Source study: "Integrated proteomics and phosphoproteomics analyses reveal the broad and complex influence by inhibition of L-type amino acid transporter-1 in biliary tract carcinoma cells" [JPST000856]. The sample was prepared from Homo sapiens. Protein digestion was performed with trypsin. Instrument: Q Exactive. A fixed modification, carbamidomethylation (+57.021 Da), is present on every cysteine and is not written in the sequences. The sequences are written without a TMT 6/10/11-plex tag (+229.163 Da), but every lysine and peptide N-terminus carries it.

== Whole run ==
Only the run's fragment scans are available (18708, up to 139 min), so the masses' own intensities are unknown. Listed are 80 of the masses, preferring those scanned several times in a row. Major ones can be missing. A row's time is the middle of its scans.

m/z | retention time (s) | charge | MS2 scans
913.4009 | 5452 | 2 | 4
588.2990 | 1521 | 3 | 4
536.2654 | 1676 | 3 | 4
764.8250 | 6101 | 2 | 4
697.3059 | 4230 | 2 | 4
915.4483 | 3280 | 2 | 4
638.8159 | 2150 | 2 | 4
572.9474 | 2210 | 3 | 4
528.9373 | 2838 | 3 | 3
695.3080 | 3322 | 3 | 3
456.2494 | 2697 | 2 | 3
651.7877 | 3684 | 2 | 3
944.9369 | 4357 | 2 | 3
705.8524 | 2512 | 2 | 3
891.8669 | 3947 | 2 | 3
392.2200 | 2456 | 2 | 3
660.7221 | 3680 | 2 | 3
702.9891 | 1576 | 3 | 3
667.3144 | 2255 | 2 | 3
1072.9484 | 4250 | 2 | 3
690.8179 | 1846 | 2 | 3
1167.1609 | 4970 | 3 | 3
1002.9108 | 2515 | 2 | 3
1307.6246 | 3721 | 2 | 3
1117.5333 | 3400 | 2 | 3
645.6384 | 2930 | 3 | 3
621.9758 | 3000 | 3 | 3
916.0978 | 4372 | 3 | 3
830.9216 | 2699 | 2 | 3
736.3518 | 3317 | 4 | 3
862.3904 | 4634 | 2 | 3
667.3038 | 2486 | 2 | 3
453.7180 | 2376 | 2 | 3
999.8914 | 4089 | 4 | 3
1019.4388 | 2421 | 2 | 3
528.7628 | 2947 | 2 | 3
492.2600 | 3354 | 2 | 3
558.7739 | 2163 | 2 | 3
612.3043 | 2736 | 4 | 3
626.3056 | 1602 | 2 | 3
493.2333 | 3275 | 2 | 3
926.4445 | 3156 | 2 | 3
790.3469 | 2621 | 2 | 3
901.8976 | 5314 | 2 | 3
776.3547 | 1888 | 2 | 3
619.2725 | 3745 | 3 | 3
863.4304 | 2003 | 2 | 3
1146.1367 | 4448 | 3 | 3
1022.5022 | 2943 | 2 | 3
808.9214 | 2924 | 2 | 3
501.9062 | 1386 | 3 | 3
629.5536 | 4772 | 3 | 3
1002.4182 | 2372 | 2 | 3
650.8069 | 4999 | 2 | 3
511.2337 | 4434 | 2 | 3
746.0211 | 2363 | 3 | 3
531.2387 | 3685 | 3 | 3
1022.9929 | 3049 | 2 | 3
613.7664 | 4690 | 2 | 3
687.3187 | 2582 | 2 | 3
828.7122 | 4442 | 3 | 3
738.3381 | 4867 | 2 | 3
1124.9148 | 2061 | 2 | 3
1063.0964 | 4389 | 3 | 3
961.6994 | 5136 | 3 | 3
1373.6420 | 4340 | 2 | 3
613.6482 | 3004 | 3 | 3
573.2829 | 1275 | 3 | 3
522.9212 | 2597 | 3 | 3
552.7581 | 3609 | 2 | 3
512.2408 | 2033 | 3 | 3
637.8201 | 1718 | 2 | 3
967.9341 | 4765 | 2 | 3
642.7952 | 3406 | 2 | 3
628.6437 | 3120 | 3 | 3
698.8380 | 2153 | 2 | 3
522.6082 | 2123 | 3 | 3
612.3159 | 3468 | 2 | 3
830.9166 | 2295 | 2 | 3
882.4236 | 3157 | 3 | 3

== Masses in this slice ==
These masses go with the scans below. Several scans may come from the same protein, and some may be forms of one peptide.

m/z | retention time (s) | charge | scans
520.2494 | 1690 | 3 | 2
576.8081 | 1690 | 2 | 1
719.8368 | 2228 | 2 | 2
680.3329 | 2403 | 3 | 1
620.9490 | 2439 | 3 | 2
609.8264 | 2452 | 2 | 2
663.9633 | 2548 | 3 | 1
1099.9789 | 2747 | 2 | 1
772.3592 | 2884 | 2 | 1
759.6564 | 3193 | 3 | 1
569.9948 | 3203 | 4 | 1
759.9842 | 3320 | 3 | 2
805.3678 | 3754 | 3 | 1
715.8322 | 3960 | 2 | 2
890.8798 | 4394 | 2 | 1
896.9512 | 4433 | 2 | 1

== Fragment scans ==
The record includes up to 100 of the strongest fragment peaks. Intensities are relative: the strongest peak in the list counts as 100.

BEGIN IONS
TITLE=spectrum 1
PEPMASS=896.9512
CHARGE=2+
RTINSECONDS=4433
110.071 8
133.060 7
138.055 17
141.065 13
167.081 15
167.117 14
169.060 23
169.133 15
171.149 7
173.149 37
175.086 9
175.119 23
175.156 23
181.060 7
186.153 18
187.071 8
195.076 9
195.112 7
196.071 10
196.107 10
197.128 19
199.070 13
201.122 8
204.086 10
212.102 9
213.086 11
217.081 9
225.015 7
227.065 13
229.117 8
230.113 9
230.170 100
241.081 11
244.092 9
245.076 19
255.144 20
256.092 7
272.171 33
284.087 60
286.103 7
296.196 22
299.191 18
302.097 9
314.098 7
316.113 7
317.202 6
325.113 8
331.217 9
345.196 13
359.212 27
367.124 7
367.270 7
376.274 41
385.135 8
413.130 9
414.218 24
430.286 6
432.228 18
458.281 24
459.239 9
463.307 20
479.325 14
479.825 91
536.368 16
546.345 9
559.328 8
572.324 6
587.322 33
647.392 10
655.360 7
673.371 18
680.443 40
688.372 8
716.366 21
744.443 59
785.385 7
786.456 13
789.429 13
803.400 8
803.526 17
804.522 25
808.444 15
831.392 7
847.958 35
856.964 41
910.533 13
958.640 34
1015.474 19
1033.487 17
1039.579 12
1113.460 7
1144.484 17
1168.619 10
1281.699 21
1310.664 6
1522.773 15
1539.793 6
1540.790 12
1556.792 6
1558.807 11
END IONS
Ranking:
1. S(+79.97)DLEETEPVVIPR (99%)
Fragment annotation:
y1: 175.119
intact tag: 230.170
y2-NH3: 255.144
y2: 272.171
b2-H3PO4: 414.218
y6: 680.443
b5-H3PO4: 785.385
precursor-H3PO4(2+): 847.958
y8: 910.533
b7-H3PO4: 1015.474
y9: 1039.579
b7: 1113.460
y10: 1168.619
y11: 1281.699
b10-H3PO4: 1310.664

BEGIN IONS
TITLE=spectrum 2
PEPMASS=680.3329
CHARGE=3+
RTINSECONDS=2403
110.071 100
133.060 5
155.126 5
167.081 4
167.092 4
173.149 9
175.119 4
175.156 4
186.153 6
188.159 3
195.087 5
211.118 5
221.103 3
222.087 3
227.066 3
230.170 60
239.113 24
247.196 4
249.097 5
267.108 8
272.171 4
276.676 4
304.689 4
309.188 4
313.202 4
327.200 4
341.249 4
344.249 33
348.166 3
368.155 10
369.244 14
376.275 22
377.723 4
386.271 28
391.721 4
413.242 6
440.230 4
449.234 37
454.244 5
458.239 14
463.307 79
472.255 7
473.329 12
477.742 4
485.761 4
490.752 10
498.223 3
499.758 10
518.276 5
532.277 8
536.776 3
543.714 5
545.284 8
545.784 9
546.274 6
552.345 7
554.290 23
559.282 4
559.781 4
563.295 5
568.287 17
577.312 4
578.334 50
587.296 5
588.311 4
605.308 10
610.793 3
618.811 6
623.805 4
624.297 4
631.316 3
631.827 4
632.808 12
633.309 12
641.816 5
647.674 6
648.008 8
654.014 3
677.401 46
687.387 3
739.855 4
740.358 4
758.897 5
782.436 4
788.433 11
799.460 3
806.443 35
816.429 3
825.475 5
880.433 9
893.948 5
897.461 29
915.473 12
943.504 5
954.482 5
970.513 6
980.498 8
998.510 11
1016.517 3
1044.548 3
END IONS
Ranking:
1. RPS(+79.97)TEDTHEVDSK (95%)
2. RPST(+79.97)EDTHEVDSK (5%)
The site of the modification is ambiguous.
Fragment annotation under the best match:
immonium H: 110.071
int(TH-CO): 211.118
int(TH-H2O): 221.103
intact tag: 230.170
int(TH): 239.113
int(HE-H2O): 249.097
int(HE): 267.108
b3-H3PO4(2+): 276.676
b4-H3PO4(2+): 327.200
int(THE): 368.155
y1: 376.275
b1: 386.271
b5-H3PO4(2+): 391.721
b6-H3PO4(2+): 449.234
y2: 463.307
y6(2+): 472.255
b6(2+): 498.223
b7-H3PO4(2+): 499.758
b3-H3PO4: 552.345
b8-H3PO4(2+): 568.287
y3: 578.334
b9-H3PO4(2+): 632.808
b9-H3PO4(2+) isotope: 633.309
precursor-H3PO4(3+): 647.674
precursor-H3PO4(3+) isotope: 648.008
y4: 677.401
b11-H3PO4(2+): 739.855
b11-H3PO4(2+) isotope: 740.358
b5-H3PO4: 782.436
y5-H2O: 788.433
y5: 806.443
b6-H3PO4: 897.461
y6: 943.504
b7-H3PO4: 998.510
y7: 1044.548

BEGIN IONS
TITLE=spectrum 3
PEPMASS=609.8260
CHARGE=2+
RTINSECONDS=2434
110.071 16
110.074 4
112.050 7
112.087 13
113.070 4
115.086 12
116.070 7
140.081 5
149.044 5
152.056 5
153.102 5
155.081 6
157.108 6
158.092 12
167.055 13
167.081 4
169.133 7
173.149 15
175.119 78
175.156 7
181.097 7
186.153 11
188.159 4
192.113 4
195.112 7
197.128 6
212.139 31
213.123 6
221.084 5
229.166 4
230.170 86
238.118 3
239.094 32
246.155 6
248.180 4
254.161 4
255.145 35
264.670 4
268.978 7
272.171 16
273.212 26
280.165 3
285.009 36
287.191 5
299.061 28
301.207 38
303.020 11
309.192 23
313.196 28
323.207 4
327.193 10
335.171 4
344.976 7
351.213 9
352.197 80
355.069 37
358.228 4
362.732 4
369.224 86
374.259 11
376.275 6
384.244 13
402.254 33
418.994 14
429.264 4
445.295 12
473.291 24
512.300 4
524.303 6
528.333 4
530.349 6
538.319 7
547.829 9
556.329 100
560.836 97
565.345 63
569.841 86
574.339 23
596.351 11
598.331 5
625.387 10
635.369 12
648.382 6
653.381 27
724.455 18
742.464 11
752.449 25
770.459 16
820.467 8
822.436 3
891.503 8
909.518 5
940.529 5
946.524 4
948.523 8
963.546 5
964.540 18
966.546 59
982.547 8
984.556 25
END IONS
Ranking:
1. ATAT(+79.97)PVPPR (99%)
Fragment annotation:
immonium R-NH3: 112.087
y1-H2O: 157.108
y1-NH3: 158.092
int(PV-CO): 169.133
y1: 175.119
int(PP): 195.112
int(PV): 197.128
intact tag: 230.170
y2-H2O: 254.161
y2-NH3: 255.145
y2: 272.171
a1: 273.212
b1: 301.207
y3-H2O: 351.213
y3-NH3: 352.197
y3: 369.224
a2: 374.259
b2-H2O: 384.244
b2: 402.254
a3: 445.295
b3: 473.291
b4-H3PO4: 556.329
precursor-H3PO4(2+): 560.836
y5: 565.345
y6-H3PO4: 648.382
b5-H3PO4: 653.381
b6-H3PO4: 752.449
y8-H3PO4: 820.467

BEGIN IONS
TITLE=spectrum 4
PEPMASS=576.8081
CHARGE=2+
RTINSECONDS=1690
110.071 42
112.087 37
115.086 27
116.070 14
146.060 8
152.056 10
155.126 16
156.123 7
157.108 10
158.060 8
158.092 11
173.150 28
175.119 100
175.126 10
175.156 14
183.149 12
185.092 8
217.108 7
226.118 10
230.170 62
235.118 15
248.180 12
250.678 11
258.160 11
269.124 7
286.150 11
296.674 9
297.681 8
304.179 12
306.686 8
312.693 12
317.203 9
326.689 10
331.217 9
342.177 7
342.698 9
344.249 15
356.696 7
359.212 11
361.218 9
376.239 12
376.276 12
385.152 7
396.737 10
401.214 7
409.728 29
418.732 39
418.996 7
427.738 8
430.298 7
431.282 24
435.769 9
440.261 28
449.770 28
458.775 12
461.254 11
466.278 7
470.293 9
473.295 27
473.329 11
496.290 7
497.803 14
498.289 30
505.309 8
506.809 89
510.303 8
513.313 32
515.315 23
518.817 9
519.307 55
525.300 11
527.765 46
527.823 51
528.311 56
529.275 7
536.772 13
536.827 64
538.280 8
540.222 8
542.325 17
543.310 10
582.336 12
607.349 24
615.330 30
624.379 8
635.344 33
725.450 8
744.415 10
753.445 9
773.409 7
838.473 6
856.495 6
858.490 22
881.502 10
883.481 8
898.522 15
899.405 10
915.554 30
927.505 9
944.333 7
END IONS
Ranking:
1. SRS(+79.97)PIQR (75%)
2. SRS(+79.97)PLQR (15%)
Leucine and isoleucine cannot be told apart here.
Fragment annotation under the best match:
immonium R-NH3: 112.087
y1-H2O: 157.108
y1-NH3: 158.092
y1: 175.119
intact tag: 230.170
y2-NH3: 286.150
b1: 317.203
b2: 473.295
y4-NH3: 496.290
y4: 513.313
precursor-H3PO4(2+): 527.823
b3-H3PO4: 542.325
y5-H3PO4: 582.336

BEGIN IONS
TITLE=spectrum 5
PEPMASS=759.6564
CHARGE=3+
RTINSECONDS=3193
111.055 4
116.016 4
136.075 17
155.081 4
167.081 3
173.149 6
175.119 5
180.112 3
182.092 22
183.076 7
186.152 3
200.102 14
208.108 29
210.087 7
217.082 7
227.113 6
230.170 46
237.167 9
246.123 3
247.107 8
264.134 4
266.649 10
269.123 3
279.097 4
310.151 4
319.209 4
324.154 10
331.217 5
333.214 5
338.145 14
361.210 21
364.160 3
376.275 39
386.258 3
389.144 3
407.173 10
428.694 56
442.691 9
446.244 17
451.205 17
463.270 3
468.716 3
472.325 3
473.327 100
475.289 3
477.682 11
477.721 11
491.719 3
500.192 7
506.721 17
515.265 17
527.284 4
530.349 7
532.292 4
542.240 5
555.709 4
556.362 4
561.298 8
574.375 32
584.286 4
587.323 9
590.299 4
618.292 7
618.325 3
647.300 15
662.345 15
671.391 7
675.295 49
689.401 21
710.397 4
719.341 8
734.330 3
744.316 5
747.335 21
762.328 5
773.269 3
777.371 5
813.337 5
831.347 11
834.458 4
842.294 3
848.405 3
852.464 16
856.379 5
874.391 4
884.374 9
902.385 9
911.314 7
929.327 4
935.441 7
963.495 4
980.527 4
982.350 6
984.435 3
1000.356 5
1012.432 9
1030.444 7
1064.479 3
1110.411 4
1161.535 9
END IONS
Ranking:
1. TDS(+79.97)CSS(+79.97)AQAQYDTPK (95%)
Fragment annotation:
immonium Y: 136.075
intact tag: 230.170
y2(2+): 237.167
b1: 331.217
y1: 376.275
b2: 446.244
y2: 473.327
b3-H3PO4: 515.265
y3-H2O: 556.362
y3: 574.375
y4-H2O: 671.391
b4-H3PO4: 675.295
y4: 689.401
b5-H3PO4: 762.328
b4: 773.269
y5-H2O: 834.458
b5-H2O: 842.294
y5: 852.464
b6-H3PO4: 929.327
y6-NH3: 963.495
y6: 980.527
b7-H3PO4: 1000.356

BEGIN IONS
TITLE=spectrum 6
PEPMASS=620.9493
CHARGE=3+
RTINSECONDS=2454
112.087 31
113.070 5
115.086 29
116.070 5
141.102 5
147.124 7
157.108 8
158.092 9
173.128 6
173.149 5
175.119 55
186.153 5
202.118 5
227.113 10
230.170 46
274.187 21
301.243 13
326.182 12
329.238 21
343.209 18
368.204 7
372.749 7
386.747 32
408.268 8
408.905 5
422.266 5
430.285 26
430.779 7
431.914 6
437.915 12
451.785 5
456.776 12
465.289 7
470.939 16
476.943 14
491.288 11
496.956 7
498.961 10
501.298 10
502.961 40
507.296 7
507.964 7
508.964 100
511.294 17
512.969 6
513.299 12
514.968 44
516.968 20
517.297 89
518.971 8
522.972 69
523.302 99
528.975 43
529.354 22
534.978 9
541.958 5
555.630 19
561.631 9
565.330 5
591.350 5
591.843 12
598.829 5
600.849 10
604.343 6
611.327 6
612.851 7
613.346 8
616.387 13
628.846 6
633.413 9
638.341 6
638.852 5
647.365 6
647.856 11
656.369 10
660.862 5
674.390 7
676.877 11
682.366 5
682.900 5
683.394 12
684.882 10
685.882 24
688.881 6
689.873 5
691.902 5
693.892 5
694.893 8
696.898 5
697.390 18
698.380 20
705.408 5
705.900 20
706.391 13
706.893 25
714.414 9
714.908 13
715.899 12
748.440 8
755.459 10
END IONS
Ranking:
1. VTVSRAS(+79.97)SS(+79.97)RS(+79.97)VR (45%)
2. VTVSRAS(+79.97)S(+79.97)SRS(+79.97)VR (40%)
3. VTVSRASS(+79.97)S(+79.97)RS(+79.97)VR (10%)
The site of the modification is ambiguous.
Fragment annotation under the best match:
immonium R-NH3: 112.087
y1-H2O: 157.108
y1-NH3: 158.092
y1: 175.119
intact tag: 230.170
y2: 274.187
a1: 301.243
b1: 329.238
y3-H3PO4: 343.209
b5(2+): 386.747
b6(2+): 422.266
b2: 430.285
b7-H3PO4(2+): 456.776
b3: 529.354
b4: 616.387
b5-NH3: 755.459

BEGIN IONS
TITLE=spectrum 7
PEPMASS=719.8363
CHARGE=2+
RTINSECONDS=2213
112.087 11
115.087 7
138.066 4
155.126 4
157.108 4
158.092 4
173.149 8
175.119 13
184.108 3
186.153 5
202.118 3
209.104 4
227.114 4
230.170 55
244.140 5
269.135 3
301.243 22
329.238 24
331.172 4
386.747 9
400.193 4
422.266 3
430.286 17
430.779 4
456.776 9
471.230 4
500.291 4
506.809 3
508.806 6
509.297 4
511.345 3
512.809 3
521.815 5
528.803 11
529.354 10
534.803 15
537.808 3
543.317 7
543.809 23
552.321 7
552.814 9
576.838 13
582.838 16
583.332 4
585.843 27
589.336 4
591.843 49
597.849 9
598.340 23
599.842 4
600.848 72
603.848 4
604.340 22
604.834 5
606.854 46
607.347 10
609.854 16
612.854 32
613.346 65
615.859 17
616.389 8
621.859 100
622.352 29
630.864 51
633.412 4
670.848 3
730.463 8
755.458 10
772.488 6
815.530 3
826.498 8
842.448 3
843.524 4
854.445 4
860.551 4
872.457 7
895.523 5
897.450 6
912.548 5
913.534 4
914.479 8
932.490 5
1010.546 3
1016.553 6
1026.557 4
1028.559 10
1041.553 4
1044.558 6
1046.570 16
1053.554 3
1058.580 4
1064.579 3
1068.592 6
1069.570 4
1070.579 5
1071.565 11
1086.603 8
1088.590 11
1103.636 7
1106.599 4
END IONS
Ranking:
1. VTVSRAS(+79.97)SS(+79.97)R (80%)
2. VTVSRASS(+79.97)S(+79.97)R (5%)
3. none of these (15%)
The site of the modification is ambiguous.
Fragment annotation under the best match:
immonium R-NH3: 112.087
y1-H2O: 157.108
y1-NH3: 158.092
y1: 175.119
intact tag: 230.170
y2-H3PO4: 244.140
a1: 301.243
b1: 329.238
y3-H3PO4: 331.172
b5(2+): 386.747
b6(2+): 422.266
b2: 430.286
b7-H3PO4(2+): 456.776
b8-H3PO4(2+): 500.291
b3-H2O: 511.345
b3: 529.354
b4: 616.389
precursor-H3PO4(2+): 670.848
b5-NH3: 755.458
b5: 772.488
a6: 815.530
b6-NH3: 826.498
b6: 843.524
b7-H3PO4: 912.548

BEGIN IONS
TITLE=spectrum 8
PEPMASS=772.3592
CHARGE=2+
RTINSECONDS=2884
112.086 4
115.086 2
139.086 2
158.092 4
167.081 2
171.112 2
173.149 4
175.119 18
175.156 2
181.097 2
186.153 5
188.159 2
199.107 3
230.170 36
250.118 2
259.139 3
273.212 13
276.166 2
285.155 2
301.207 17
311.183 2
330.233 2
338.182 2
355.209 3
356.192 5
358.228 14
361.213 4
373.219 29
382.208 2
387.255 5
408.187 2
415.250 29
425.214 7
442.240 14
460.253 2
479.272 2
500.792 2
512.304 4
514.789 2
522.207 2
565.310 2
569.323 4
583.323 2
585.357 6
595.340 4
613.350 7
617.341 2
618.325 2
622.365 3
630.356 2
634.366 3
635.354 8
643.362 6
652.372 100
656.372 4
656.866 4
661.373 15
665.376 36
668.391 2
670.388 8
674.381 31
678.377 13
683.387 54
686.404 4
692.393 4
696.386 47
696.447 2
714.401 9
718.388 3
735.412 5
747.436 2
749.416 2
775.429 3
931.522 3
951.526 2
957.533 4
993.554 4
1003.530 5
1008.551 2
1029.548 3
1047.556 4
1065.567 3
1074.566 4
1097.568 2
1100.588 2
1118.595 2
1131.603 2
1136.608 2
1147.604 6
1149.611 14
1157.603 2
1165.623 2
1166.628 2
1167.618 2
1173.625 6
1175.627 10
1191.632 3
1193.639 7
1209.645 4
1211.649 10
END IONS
Ranking:
1. AGGPTT(+79.97)PLS(+79.97)PTR (98%)
Fragment annotation:
immonium R-NH3: 112.086
y1-NH3: 158.092
int(PT-CO): 171.112
y1: 175.119
int(PT-H2O): 181.097
int(PT): 199.107
intact tag: 230.170
y2-NH3: 259.139
a1: 273.212
y2: 276.166
b1: 301.207
a2: 330.233
y3-H2O: 355.209
y3-NH3: 356.192
b2: 358.228
y3: 373.219
a3: 387.255
b3: 415.250
y4-H3PO4: 442.240
b4: 512.304
y4-H2O: 522.207
a5: 585.357
b5-H2O: 595.340
b5: 613.350
y6-H3PO4: 652.372
b6-H3PO4: 696.386

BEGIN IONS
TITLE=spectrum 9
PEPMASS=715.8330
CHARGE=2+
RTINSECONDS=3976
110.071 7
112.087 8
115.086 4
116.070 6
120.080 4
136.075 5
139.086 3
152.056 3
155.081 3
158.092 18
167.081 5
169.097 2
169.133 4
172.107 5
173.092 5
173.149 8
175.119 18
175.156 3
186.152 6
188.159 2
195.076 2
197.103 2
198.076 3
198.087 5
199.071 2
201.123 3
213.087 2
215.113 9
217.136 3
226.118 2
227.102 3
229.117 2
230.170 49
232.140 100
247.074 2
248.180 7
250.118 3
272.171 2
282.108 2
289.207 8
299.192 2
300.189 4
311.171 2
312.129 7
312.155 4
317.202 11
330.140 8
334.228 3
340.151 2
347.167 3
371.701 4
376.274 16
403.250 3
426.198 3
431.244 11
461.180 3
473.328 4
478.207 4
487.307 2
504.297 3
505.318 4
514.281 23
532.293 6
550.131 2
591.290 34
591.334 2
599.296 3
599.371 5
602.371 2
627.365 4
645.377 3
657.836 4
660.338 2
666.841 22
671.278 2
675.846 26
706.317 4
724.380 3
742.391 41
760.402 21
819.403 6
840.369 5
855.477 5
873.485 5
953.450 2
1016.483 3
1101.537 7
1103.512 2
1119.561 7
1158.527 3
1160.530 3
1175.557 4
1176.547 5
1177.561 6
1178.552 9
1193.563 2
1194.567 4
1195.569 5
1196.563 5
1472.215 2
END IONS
Ranking:
1. SNT(+79.97)LDIMDGR (99%)
Fragment annotation:
immonium R-NH3: 112.087
y1-NH3: 158.092
y1: 175.119
int(LD-CO): 201.123
y2-NH3: 215.113
int(LD): 229.117
intact tag: 230.170
y2: 232.140
int(MD): 247.074
a1: 289.207
b1: 317.202
y3-NH3: 330.140
y3: 347.167
a2: 403.250
b2: 431.244
y4-NH3: 461.180
y4: 478.207
b3-H3PO4: 514.281
y5: 591.290
b4-H3PO4: 627.365
precursor-H3PO4(2+): 666.841
y6: 706.317
b5-H3PO4: 742.391
y7: 819.403
b5: 840.369
b6-H3PO4: 855.477
b6: 953.450
y9-H3PO4: 1016.483
b8-H3PO4: 1101.537

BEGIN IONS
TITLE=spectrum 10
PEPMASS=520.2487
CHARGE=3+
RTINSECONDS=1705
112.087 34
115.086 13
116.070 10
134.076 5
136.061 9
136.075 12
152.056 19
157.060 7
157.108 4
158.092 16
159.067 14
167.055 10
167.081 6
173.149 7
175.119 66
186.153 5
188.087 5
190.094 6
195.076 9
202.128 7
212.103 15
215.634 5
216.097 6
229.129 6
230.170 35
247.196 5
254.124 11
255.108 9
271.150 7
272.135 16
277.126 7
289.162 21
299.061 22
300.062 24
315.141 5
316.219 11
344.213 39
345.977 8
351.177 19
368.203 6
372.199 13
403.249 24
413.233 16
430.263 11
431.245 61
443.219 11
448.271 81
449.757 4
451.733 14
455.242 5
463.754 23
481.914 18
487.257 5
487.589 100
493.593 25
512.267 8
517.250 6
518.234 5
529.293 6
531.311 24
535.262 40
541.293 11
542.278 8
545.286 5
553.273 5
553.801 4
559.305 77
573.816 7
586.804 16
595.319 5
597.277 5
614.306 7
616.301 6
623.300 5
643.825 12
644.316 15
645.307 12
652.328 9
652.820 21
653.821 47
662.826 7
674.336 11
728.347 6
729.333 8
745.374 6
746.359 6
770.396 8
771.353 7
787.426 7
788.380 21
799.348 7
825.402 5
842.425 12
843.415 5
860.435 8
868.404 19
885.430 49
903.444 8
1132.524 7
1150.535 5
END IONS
Ranking:
1. NSQPNRYT(+79.97)NR (99%)
Fragment annotation:
immonium R-NH3: 112.087
immonium Y: 136.075
y1-H2O: 157.108
y1-NH3: 158.092
y1: 175.119
int(PN): 212.103
int(SQ): 216.097
intact tag: 230.170
y2-H2O: 271.150
y2-NH3: 272.135
y2: 289.162
a1: 316.219
b1: 344.213
int(PNR): 368.203
y3-H3PO4: 372.199
a2: 403.249
b2-H2O: 413.233
b2: 431.245
y7-H3PO4(2+): 451.733
b6-NH3(2+): 455.242
b6(2+): 463.754
precursor-H3PO4(3+): 487.589
a3: 531.311
y4-H3PO4: 535.262
b3-H2O: 541.293
b3-NH3: 542.278
b7(2+): 545.286
b3: 559.305
b8-H3PO4(2+): 586.804
b9-H3PO4(2+): 643.825
b5: 770.396

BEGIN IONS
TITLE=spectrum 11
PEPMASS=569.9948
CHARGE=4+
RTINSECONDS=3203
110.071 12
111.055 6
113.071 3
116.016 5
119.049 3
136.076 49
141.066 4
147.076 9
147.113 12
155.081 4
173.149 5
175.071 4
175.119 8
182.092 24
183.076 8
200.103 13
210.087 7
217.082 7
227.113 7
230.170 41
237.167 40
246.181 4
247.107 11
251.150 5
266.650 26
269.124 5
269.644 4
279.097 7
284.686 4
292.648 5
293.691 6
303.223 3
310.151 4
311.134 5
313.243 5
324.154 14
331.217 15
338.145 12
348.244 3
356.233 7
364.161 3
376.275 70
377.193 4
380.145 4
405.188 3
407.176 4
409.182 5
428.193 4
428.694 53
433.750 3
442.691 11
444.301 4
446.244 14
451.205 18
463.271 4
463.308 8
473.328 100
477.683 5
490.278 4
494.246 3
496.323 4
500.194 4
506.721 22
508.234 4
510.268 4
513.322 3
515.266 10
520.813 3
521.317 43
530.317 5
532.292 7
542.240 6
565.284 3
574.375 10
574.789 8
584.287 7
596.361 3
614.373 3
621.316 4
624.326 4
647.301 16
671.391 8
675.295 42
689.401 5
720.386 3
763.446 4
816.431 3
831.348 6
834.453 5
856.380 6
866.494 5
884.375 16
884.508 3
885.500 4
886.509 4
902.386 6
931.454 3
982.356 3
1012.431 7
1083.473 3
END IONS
Same neutral mass as scan 5, at another charge and at about the same time. The peaks in common include scan 5's b1, b2, y1, y2, y2(2+), y3 and y4.
Ranking:
1. TDS(+79.97)CSS(+79.97)AQAQYDTPK (55%)
2. TDS(+79.97)CS(+79.97)SAQAQYDTPK (35%)
3. TDSCS(+79.97)S(+79.97)AQAQYDTPK (10%)
The site of the modification is ambiguous.
Fragment annotation under the best match:
immonium Y: 136.076
intact tag: 230.170
y2(2+): 237.167
a1: 303.223
b1: 331.217
y1: 376.275
int(YDT): 380.145
b2: 446.244
y2: 473.328
b3-H3PO4: 515.266
y3: 574.375
y4-H2O: 671.391
b4-H3PO4: 675.295
y4: 689.401
y5-H2O: 834.453

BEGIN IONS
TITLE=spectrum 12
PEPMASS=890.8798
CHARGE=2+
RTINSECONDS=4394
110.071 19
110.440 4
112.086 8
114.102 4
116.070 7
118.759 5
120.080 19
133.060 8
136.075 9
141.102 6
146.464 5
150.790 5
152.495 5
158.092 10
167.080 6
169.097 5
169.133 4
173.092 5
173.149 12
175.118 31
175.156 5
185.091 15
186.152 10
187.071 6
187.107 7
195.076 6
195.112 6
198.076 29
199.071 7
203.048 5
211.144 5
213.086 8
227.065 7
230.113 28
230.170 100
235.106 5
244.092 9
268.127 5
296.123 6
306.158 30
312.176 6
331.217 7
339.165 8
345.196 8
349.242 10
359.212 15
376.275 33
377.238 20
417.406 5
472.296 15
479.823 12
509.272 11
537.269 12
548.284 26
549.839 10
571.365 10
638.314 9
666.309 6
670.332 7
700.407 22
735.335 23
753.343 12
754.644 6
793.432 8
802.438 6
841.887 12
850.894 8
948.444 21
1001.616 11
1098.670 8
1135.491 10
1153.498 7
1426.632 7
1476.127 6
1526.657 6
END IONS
Ranking:
1. FCES(+79.97)PTSDLEMR (95%)
Fragment annotation:
immonium R-NH3: 112.086
immonium F: 120.080
y1-NH3: 158.092
y1: 175.118
intact tag: 230.170
y2: 306.158
a1: 349.242
b1: 377.238
a2: 509.272
b2: 537.269
y4: 548.284
a3: 638.314
b3: 666.309
b4-H3PO4: 735.335
precursor-H3PO4(2+): 841.887
y8: 948.444
b8-H3PO4: 1135.491

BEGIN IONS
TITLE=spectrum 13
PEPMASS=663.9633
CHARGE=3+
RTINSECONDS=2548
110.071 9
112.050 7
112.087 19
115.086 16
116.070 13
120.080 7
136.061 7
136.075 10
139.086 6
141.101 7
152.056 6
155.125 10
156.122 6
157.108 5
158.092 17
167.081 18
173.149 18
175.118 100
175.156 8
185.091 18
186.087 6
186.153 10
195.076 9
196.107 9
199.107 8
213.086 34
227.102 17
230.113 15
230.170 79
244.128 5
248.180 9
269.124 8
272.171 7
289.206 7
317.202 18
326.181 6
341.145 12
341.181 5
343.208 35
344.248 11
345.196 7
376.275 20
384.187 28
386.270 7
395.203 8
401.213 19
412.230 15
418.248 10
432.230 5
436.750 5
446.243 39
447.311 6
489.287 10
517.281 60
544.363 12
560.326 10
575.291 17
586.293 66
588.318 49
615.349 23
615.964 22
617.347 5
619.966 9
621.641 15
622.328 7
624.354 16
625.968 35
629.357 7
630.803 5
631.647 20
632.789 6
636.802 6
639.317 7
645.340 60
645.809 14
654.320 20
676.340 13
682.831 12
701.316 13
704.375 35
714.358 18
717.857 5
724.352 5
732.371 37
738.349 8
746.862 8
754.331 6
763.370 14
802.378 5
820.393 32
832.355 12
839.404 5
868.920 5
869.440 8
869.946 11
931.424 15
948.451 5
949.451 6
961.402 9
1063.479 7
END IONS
Ranking:
1. SEAAGSPDQGSTYS(+79.97)PAR (99%)
Fragment annotation:
immonium R-NH3: 112.087
immonium Y: 136.075
y1-H2O: 157.108
y1-NH3: 158.092
y1: 175.118
intact tag: 230.170
a1: 289.206
b1: 317.202
y3-NH3: 326.181
int(PDQ): 341.145
y3: 343.208
y4-H3PO4: 412.230
a2: 418.248
b2: 446.243
a3: 489.287
b3: 517.281
a4: 560.326
y5-H3PO4: 575.291
b4: 588.318
a5: 617.347
b5: 645.340
y6-H3PO4: 676.340
a6: 704.375
b6-H2O: 714.358
b6: 732.371
y7-H3PO4: 763.370
y8-H3PO4: 820.393
y9-H3PO4: 948.451
y9-H3PO4 isotope: 949.451
y10-H3PO4: 1063.479

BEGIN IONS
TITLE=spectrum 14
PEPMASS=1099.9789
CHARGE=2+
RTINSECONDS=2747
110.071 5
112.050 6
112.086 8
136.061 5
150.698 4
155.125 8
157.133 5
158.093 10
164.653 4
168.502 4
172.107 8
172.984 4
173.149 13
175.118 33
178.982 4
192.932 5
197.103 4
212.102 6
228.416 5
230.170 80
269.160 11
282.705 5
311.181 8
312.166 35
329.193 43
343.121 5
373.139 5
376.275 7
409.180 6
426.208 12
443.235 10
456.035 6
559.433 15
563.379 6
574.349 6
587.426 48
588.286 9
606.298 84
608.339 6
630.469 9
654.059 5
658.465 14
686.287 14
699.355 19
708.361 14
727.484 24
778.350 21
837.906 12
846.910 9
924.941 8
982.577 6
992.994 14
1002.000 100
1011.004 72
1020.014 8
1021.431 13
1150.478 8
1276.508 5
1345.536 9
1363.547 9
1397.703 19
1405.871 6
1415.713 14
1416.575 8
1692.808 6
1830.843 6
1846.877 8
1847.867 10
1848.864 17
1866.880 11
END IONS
Ranking:
1. KAS(+79.97)GS(+79.97)ENEGDYNPGR (99%)
Fragment annotation:
immonium R-NH3: 112.086
y1-NH3: 158.093
y1: 175.118
intact tag: 230.170
y3-H2O: 311.181
y3-NH3: 312.166
y3: 329.193
y4-NH3: 426.208
y4: 443.235
a1: 559.433
b1: 587.426
y5: 606.298
a2: 630.469
b2: 658.465
b3-H3PO4: 727.484
y7: 778.350
y9: 1021.431
y10: 1150.478
y12-H3PO4: 1276.508

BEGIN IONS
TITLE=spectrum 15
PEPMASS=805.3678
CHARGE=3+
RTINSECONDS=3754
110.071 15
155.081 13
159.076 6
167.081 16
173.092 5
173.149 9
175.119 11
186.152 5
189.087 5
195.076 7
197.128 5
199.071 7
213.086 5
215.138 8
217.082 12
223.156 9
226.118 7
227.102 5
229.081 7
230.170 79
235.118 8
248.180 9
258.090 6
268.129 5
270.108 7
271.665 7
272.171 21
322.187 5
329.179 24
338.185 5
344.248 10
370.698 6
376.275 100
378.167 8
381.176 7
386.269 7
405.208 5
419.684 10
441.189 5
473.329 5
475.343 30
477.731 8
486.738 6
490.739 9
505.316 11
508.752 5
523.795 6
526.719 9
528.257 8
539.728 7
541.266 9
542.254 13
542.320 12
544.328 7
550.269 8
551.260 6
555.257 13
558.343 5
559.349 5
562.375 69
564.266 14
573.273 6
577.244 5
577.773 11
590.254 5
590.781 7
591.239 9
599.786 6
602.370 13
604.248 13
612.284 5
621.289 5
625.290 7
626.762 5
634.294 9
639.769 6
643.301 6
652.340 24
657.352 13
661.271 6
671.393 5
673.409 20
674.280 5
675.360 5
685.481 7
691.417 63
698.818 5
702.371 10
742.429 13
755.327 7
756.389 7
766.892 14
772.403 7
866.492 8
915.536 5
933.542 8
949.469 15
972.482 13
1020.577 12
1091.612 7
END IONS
Ranking:
1. RS(+79.97)SDT(+79.97)SGNEASEIESVK (40%)
2. RSS(+79.97)DT(+79.97)SGNEASEIESVK (35%)
3. RS(+79.97)SDTS(+79.97)GNEASEIESVK (5%)
4. RSS(+79.97)DTS(+79.97)GNEASEIESVK (5%)
The site of the modification is ambiguous.
Fragment annotation under the best match:
intact tag: 230.170
b3-H3PO4(2+): 271.665
b4-H3PO4(2+): 329.179
y1: 376.275
b4(2+): 378.167
b1: 386.269
b5-H3PO4(2+): 419.684
y2: 475.343
b3-H3PO4: 542.320
y3: 562.375
b4-H3PO4: 657.352
y4-H2O: 673.409
y4: 691.417
b4: 755.327
y6-H2O: 915.536
y6: 933.542
y7: 1020.577
y8: 1091.612

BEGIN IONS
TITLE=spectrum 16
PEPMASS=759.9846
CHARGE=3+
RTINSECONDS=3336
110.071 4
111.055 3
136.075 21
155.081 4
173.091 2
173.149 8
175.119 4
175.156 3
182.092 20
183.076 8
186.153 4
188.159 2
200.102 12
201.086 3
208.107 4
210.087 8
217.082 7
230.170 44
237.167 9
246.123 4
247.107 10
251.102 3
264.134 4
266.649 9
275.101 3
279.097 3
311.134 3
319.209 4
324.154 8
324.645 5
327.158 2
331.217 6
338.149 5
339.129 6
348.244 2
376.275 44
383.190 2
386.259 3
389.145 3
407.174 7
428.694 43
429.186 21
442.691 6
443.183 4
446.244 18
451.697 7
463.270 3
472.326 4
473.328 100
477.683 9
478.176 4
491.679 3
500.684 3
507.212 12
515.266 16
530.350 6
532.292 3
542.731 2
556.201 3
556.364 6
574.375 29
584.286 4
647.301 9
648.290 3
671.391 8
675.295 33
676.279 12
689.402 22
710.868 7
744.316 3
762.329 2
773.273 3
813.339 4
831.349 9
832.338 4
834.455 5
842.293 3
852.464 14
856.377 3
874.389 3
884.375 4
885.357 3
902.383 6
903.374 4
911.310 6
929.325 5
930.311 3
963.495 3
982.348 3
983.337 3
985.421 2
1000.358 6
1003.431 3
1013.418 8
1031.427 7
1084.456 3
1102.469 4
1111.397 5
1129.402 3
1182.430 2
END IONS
Ranking:
1. TDS(+79.97)CSS(+79.97)AQAQYDTPK via the M+1 peak (50%)
2. TDS(+79.97)CSS(+79.97)AQ(+0.98)AQYDTPK (40%)
3. TDS(+79.97)CS(+79.97)SAQAQYDTPK via the M+1 peak (5%)
Fragment annotation under the best match:
immonium Y: 136.075
int(AQ): 200.102
int(DT): 217.082
intact tag: 230.170
y2(2+): 237.167
int(YD-CO): 251.102
int(YD): 279.097
b1: 331.217
y1: 376.275
b2: 446.244
y2: 473.328
b3-H3PO4: 515.266
y3-H2O: 556.364
y3: 574.375
y4-H2O: 671.391
b4-H3PO4: 675.295
y4: 689.402
b5-H3PO4: 762.329
b4: 773.273
y5-H2O: 834.455
b5-H2O: 842.293
y5: 852.464
b6-H3PO4: 929.325
y6-NH3: 963.495
b7-H3PO4: 1000.358

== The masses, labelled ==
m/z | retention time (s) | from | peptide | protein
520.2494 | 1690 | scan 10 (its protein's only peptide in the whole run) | NSQPNRYT(+79.97)NR | CDK9 (rests on one peptide)
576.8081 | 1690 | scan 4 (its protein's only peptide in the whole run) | SRS(+79.97)PIQR (I or L uncertain) | RNF6 (or a close relative) (rests on one peptide)
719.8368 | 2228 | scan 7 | VTVSRAS(+79.97)SS(+79.97)R (site uncertain) | LMNB1
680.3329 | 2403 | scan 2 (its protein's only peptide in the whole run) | RPS(+79.97)TEDTHEVDSK (site uncertain) | TRPM7 (rests on one peptide)
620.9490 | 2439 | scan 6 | VTVSRAS(+79.97)SS(+79.97)RS(+79.97)VR (site uncertain) | LMNB1
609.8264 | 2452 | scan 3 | ATAT(+79.97)PVPPR | LMNB1
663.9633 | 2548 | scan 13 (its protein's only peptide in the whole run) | SEAAGSPDQGSTYS(+79.97)PAR | CLCC1 (rests on one peptide)
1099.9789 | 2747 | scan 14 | KAS(+79.97)GS(+79.97)ENEGDYNPGR | TOP2B
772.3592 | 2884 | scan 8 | AGGPTT(+79.97)PLS(+79.97)PTR | LMNB1
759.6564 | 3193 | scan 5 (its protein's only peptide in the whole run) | TDS(+79.97)CSS(+79.97)AQAQYDTPK | DCBLD2 (rests on one peptide)
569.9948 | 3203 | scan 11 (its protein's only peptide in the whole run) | TDS(+79.97)CSS(+79.97)AQAQYDTPK (site uncertain) | DCBLD2 (rests on one peptide)
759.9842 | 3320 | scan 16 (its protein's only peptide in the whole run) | TDS(+79.97)CSS(+79.97)AQAQYDTPK via the M+1 peak (modification uncertain) | DCBLD2 (rests on one peptide)
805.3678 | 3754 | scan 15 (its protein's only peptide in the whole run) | RS(+79.97)SDT(+79.97)SGNEASEIESVK (site uncertain) | CENPU (rests on one peptide)
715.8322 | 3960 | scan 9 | SNT(+79.97)LDIMDGR | FRYL
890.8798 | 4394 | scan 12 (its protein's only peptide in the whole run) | FCES(+79.97)PTSDLEMR | ZNF608 (rests on one peptide)
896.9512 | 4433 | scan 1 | S(+79.97)DLEETEPVVIPR | TOP2B

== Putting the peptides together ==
- Scans 1 and 14: 2 peptides of DNA topoisomerase 2-beta (TOP2B, Q02880). These scans cover residues 1344-1356 and 1548-1562 of its 1626 residues.
- Scans 3, 6, 7 and 8: 4 peptides of Lamin-B1 (LMNB1, P20700). These scans cover residues 2-10, 15-26 and 398-410 of its 586 residues.